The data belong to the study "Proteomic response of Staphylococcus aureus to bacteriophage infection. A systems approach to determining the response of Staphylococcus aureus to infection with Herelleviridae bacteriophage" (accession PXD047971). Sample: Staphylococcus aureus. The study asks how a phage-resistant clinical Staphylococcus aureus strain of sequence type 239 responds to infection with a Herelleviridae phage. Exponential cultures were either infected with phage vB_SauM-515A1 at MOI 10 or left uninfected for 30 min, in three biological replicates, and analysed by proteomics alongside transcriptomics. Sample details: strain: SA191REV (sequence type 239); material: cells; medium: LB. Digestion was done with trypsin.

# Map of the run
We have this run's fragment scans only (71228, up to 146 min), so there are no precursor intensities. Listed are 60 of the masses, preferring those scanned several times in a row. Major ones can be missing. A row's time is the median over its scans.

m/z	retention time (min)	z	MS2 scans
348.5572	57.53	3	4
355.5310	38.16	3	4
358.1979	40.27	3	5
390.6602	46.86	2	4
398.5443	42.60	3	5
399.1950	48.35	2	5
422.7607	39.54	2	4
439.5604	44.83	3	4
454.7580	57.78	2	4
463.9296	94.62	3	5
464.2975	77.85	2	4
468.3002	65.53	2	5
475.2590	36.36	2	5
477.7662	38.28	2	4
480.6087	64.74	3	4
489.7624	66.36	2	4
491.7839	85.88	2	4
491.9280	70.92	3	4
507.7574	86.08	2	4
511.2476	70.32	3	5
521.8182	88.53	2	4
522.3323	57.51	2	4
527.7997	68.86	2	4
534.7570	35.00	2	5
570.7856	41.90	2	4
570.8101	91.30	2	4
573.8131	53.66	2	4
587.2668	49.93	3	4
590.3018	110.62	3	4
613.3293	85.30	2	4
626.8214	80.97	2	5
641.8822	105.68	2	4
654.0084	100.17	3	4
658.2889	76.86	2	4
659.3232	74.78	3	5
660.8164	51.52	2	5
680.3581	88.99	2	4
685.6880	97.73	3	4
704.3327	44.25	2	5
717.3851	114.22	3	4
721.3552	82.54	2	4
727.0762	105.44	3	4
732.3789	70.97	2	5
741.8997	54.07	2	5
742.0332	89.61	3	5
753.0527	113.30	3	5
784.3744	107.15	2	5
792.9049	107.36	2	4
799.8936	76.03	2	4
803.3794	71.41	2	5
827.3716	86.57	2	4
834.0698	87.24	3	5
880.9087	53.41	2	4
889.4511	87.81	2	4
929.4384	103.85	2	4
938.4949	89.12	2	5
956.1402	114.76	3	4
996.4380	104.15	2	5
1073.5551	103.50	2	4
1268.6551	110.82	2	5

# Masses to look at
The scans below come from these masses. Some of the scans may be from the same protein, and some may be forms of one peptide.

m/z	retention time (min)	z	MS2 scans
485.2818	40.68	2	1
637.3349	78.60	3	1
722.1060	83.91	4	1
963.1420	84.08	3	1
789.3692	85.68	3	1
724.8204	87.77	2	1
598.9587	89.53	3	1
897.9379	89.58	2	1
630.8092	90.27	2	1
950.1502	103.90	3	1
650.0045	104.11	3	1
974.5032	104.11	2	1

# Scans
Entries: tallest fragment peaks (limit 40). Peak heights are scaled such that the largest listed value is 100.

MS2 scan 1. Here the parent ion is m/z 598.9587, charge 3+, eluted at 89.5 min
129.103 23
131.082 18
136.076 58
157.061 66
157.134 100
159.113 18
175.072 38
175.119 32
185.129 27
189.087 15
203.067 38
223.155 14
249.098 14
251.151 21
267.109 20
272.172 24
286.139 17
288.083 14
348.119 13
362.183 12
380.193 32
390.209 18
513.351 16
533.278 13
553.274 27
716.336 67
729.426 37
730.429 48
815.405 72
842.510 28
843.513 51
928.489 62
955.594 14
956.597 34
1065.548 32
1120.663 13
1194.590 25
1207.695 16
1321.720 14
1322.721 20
Annotation: 815.405 y6, 716.336 y5, 928.489 y7, 136.076 immonium Y, 203.067 b2, 175.072 a2, 380.193 int(IEH), 175.119 y1, 1065.548 y8, 553.274 y4, 1194.590 y9, 390.209 y3, 286.139 int(DGL), 288.083 int(DDG), 533.278 y8 2+, 362.183 int(IEH-H2O)
Interpretation: SDDGLIEHLVYYSQR
Confidence: very strong
Protein: Carboxylesterase (est_1, A0A380DLX9)

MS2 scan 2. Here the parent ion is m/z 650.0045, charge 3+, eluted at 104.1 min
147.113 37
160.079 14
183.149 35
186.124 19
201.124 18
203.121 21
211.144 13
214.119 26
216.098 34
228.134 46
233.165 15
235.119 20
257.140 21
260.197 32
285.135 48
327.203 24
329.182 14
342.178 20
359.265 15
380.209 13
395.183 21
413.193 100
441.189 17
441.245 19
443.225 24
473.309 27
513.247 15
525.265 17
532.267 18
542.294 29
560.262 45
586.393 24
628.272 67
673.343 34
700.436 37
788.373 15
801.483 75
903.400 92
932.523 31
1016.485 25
Annotation: 413.193 b3, 903.400 b7, 801.483 y7, 285.135 int(HF), 228.134 int(NL), 560.262 b4, 147.113 y1, 700.436 y6, 216.098 int(TN), 673.343 b5, 260.197 y2, 932.523 y8, 473.309 y4, 214.119 int(NV), 1016.485 b8, 327.203 int(LNV), 586.393 y5, 443.225 int(TNLN), 257.140 int(HF-CO), 395.183 b3-H2O, 342.178 int(NLN), 441.245 int(NLNV), 186.124 int(NV-CO), 532.267 a4, 513.247 int(HFID), 359.265 y3, 788.373 b6, 329.182 int(TNL)
Interpretation: FQHFIDDIMTNLNVIK
Confidence: very strong
Protein: Carboxylesterase (est_1, A0A380DLX9)

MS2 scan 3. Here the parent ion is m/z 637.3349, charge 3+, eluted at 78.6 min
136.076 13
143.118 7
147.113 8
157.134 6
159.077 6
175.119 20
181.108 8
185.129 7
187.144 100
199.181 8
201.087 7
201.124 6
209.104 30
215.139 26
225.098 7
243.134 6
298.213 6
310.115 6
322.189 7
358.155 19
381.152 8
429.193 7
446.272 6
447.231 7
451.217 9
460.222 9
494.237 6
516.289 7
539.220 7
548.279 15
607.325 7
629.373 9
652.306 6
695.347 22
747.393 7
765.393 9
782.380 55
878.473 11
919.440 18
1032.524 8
Annotation: 782.380 y7, 695.347 y6, 175.119 y1, 919.440 y8, 548.279 y5, 878.473 b9, 765.393 b8, 460.222 y8 2+, 451.217 y8-H2O 2+, 381.152 int(N(deam)GHA), 1032.524 y9, 447.231 y4, 322.189 int(HAI), 539.220 b6, 310.115 int(N(deam)GH), 652.306 b7, 298.213 int(AIL), 159.077 b2
Interpretation: GTN(deam)GHAILLLHSFTGTNR
Confidence: strong
Protein: Carboxylesterase (est_1, A0A380DLX9)

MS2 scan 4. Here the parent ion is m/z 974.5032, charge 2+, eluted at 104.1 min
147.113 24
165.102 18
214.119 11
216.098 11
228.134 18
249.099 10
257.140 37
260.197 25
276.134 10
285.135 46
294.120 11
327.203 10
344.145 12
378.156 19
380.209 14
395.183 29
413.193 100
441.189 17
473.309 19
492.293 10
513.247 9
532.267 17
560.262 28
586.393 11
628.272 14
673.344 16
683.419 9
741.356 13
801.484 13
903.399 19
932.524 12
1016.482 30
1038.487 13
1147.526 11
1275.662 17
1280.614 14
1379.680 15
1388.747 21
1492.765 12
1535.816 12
Same neutral mass as scan 2, in a different charge state and at about the same time. Shared peaks include scan 2's b7, b8, y1, y2, y4, y5, y7 and y8.
Annotation: 413.193 b3, 285.135 int(HF), 257.140 int(HF-CO), 1016.482 b8, 395.183 b3-H2O, 560.262 b4, 260.197 y2, 147.113 y1, 1388.747 y12, 473.309 y4, 903.399 b7, 228.134 int(NL), 1275.662 y11, 532.267 a4, 673.344 b5, 801.484 y7, 1535.816 y13, 344.145 int(IDD), 932.524 y8, 586.393 y5, 216.098 int(TN), 1147.526 b9, 214.119 int(NV), 276.134 b2, 327.203 int(LNV), 513.247 int(HFID)
Interpretation: FQHFIDDIMTNLNVIK
Confidence: very strong
Protein: Carboxylesterase (est_1, A0A380DLX9)

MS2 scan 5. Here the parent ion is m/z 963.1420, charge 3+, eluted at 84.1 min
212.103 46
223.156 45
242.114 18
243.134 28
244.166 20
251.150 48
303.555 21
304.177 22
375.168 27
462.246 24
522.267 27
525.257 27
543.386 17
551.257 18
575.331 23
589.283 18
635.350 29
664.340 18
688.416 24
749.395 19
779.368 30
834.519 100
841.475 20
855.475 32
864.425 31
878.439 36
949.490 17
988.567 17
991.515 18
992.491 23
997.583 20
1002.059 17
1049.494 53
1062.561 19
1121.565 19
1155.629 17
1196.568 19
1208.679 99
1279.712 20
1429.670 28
Annotation: 834.519 y8, 1208.679 y11, 1049.494 b10, 251.150 b2, 212.103 int(PN), 223.156 a2, 864.425 b8, 635.350 b6, 243.134 int(EL), 375.168 int(PNY), 525.257 b10 2+, 522.267 b5, 462.246 int(PGHGL), 575.331 int(PGHGLL), 304.177 b3-H2O, 997.583 y9, 1279.712 y12, 749.395 b7, 1196.568 b11, 543.386 y5
Interpretation: HLAAELNDQGFSC(cam)YAPNYPGHGLLLK with an M+2 precursor
Confidence: very strong
Protein: Carboxylesterase (est_1, A0A380DLX9)

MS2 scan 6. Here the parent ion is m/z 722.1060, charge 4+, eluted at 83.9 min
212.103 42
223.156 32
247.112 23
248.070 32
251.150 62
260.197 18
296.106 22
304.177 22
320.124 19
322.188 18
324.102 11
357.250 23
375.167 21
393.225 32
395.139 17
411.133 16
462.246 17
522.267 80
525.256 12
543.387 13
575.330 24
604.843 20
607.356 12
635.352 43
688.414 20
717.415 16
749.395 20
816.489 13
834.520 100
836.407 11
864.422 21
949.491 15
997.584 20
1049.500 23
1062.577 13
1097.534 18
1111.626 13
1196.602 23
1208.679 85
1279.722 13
Annotation: 834.520 y8, 1208.679 y11, 522.267 b5, 251.150 b2, 635.352 b6, 212.103 int(PN), 248.070 int(SC(cam)), 223.156 a2, 393.225 b4, 575.330 int(PGHGLL), 1049.500 b10, 296.106 int(C(cam)Y-CO), 304.177 b3-H2O, 864.422 b8, 375.167 int(PNY), 997.584 y9, 604.843 y11 2+, 749.395 b7, 322.188 b3, 260.197 y2, 395.139 int(FSC(cam)), 462.246 int(PGHGL), 411.133 int(SC(cam)Y), 543.387 y5, 1279.722 y12, 1111.626 y10, 525.256 b10 2+, 607.356 a6, 324.102 int(C(cam)Y)
Interpretation: HLAAELNDQGFSC(cam)YAPNYPGHGLLLK
Confidence: very strong
Protein: Carboxylesterase (est_1, A0A380DLX9)

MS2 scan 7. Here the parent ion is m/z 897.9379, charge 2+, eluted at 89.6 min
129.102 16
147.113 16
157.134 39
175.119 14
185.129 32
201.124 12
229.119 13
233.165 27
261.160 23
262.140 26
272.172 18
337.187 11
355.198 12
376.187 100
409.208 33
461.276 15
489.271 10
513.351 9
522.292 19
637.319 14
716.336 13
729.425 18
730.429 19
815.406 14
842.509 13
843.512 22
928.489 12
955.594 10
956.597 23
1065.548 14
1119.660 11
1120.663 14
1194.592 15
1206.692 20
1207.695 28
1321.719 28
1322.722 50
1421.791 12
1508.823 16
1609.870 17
The same neutral mass as scan 1, at another charge and at about the same time. Recurring here: scan 1's y1, y5, y6, y7, y8 and y9.
Annotation: 1194.592 y9, 815.406 y6, 175.119 y1, 1065.548 y8, 716.336 y5, 928.489 y7
Interpretation: SDDGLIEHLVYYSQR
Confidence: strong
Protein: Carboxylesterase (est_1, A0A380DLX9)

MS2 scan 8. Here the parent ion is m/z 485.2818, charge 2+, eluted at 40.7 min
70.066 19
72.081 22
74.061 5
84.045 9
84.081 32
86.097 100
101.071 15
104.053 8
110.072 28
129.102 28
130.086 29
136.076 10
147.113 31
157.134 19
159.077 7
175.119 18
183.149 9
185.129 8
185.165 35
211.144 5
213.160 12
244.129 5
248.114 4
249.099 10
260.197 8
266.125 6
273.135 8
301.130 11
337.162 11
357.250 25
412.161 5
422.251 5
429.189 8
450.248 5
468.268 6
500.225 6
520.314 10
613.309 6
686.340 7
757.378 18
Annotation: 86.097 immonium L/I, 84.081 immonium K-NH3, 147.113 y1, 130.086 y1-NH3, 110.072 immonium H, 129.102 y1-H2O, 357.250 y3, 157.134 a2, 70.066 immonium P, 101.071 immonium Q, 301.130 int(HY), 337.162 int(AQH), 136.076 immonium Y, 520.314 y4, 84.045 immonium Q-NH3, 183.149 int(PL-CO), 260.197 y2, 185.129 b2, 429.189 int(QHY), 273.135 int(HY-CO), 266.125 int(QH), 500.225 int(AQHY), 613.309 b5, 211.144 int(PL), 450.248 b4, 422.251 a4
Interpretation: LAQHYPLK
Confidence: very strong
Protein: Carboxylesterase (est_1, A0A380DLX9)

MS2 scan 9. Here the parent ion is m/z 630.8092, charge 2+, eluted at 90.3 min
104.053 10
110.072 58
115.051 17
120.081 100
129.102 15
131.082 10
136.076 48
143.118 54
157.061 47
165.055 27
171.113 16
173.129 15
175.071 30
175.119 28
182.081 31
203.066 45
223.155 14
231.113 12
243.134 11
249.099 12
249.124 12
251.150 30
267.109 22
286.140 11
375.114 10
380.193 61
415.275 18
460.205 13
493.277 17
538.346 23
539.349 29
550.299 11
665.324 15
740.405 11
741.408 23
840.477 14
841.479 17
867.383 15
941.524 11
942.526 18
Annotation: 380.193 int(IEH), 110.072 immonium H, 136.076 immonium Y, 203.066 b2, 182.081 y1, 175.071 a2, 493.277 int(LIEH), 867.383 b8, 286.140 int(DGL), 375.114 b4
Interpretation: SDDGLIEHLVY
Confidence: moderate
Protein: Carboxylesterase (est_1, A0A380DLX9), if the peptide is right

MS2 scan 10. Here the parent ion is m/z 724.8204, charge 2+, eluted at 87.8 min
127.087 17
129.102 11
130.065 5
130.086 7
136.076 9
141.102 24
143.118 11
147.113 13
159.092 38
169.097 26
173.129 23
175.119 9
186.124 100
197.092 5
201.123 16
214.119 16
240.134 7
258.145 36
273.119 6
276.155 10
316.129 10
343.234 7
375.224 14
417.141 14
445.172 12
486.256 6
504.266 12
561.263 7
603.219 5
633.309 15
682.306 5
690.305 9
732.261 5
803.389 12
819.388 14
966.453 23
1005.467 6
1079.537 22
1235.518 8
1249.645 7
Annotation: 186.124 a2, 159.092 immonium W, 258.145 y2-H2O, 214.119 b2, 633.309 y5, 417.141 int(DDW), 819.388 y6, 375.224 y3, 147.113 y1, 445.172 int(WEE), 504.266 y4, 129.102 y1-H2O, 276.155 y2, 316.129 int(WE), 1235.518 y9, 130.086 y1-NH3, 486.256 y4-H2O, 1005.467 y7, 603.219 int(DDWW), 197.092 b2-NH3
Interpretation: NVDDWWEEVEK
Confidence: very strong
Protein: Carboxylesterase (est_1, A0A380DLX9)

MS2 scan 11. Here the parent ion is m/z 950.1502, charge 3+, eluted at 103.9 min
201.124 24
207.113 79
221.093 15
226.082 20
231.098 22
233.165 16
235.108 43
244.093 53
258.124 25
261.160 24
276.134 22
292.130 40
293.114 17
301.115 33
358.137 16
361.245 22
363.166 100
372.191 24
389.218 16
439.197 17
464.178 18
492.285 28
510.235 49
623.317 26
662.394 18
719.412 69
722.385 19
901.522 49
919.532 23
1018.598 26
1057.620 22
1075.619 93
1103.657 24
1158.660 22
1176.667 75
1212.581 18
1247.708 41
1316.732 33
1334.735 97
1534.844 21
Annotation: 363.166 b3, 1334.735 y14, 1075.619 y11, 207.113 a2, 1176.667 y12, 719.412 y7, 244.093 int(NE), 510.235 b4, 901.522 y9-H2O, 235.108 b2, 1247.708 y13, 292.130 int(YQ), 1316.732 y14-H2O, 301.115 int(NEG), 492.285 y4, 1018.598 y10, 623.317 b5, 201.124 int(SI), 261.160 int(FL), 919.532 y9, 276.134 int(QF), 361.245 y3, 1158.660 y12-H2O, 1534.844 y16, 226.082 int(NE-H2O), 722.385 b6, 662.394 y6, 464.178 int(NEGY), 439.197 int(YQF), 293.114 int(YE), 389.218 int(QFL), 233.165 int(FL-CO), 221.093 int(GY)
Interpretation: AYQFLVNEGYESISATGVSLGGLMTLK
Confidence: very strong
Protein: Carboxylesterase (est_1, A0A380DLX9)

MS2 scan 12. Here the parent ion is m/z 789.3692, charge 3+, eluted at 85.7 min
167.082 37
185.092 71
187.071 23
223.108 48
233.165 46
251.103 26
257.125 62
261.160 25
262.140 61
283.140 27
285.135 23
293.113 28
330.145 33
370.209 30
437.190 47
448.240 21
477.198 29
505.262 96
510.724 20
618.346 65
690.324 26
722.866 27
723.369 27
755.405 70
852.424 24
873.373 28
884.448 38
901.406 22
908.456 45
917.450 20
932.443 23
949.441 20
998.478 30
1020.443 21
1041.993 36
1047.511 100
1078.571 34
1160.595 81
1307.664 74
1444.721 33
Annotation: 1047.511 y9, 505.262 y5, 1160.595 y10, 1307.664 y11, 185.092 int(PS), 755.405 y7, 618.346 y6, 262.140 y2, 223.108 int(SY-CO), 233.165 int(FI-CO), 884.448 y8, 167.082 int(PS-H2O), 1041.993 y18 2+, 1444.721 y12, 998.478 y17 2+, 477.198 int(PSYE), 293.113 int(YE), 723.369 y12 2+ iso1, 722.866 y12 2+, 251.103 int(SY), 261.160 int(FI), 852.424 y15 2+, 285.135 int(HF), 187.071 b2, 448.240 y4
Interpretation: DAPSYETSAHFIYEHLGSVDK
Confidence: very strong
Protein: Carboxylesterase (est_1, A0A380DLX9)

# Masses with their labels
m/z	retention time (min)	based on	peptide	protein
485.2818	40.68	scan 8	LAQHYPLK	Carboxylesterase (A0A380DLX9)
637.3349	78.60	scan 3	GTN(deam)GHAILLLHSFTGTNR	Carboxylesterase (A0A380DLX9)
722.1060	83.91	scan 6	HLAAELNDQGFSC(cam)YAPNYPGHGLLLK	Carboxylesterase (A0A380DLX9)
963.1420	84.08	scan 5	HLAAELNDQGFSC(cam)YAPNYPGHGLLLK with an M+2 precursor	Carboxylesterase (A0A380DLX9)
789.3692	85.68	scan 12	DAPSYETSAHFIYEHLGSVDK	Carboxylesterase (A0A380DLX9)
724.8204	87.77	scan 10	NVDDWWEEVEK	Carboxylesterase (A0A380DLX9)
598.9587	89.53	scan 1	SDDGLIEHLVYYSQR	Carboxylesterase (A0A380DLX9)
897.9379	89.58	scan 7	SDDGLIEHLVYYSQR	Carboxylesterase (A0A380DLX9)
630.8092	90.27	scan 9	SDDGLIEHLVY (uncertain)	Carboxylesterase (A0A380DLX9), if the peptide is right
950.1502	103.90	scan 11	AYQFLVNEGYESISATGVSLGGLMTLK	Carboxylesterase (A0A380DLX9)
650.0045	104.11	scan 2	FQHFIDDIMTNLNVIK	Carboxylesterase (A0A380DLX9)
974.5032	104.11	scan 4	FQHFIDDIMTNLNVIK	Carboxylesterase (A0A380DLX9)

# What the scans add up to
- Scans 1, 2, 3, 4, 5, 6, 7, 8, 10, 11 and 12: 8 peptides of Carboxylesterase (est_1, A0A380DLX9). These scans cover residues 13-30, 34-59, 65-110, 122-136, 165-180 and 191-211 of its 244 residues. Scan 9 may belong here too.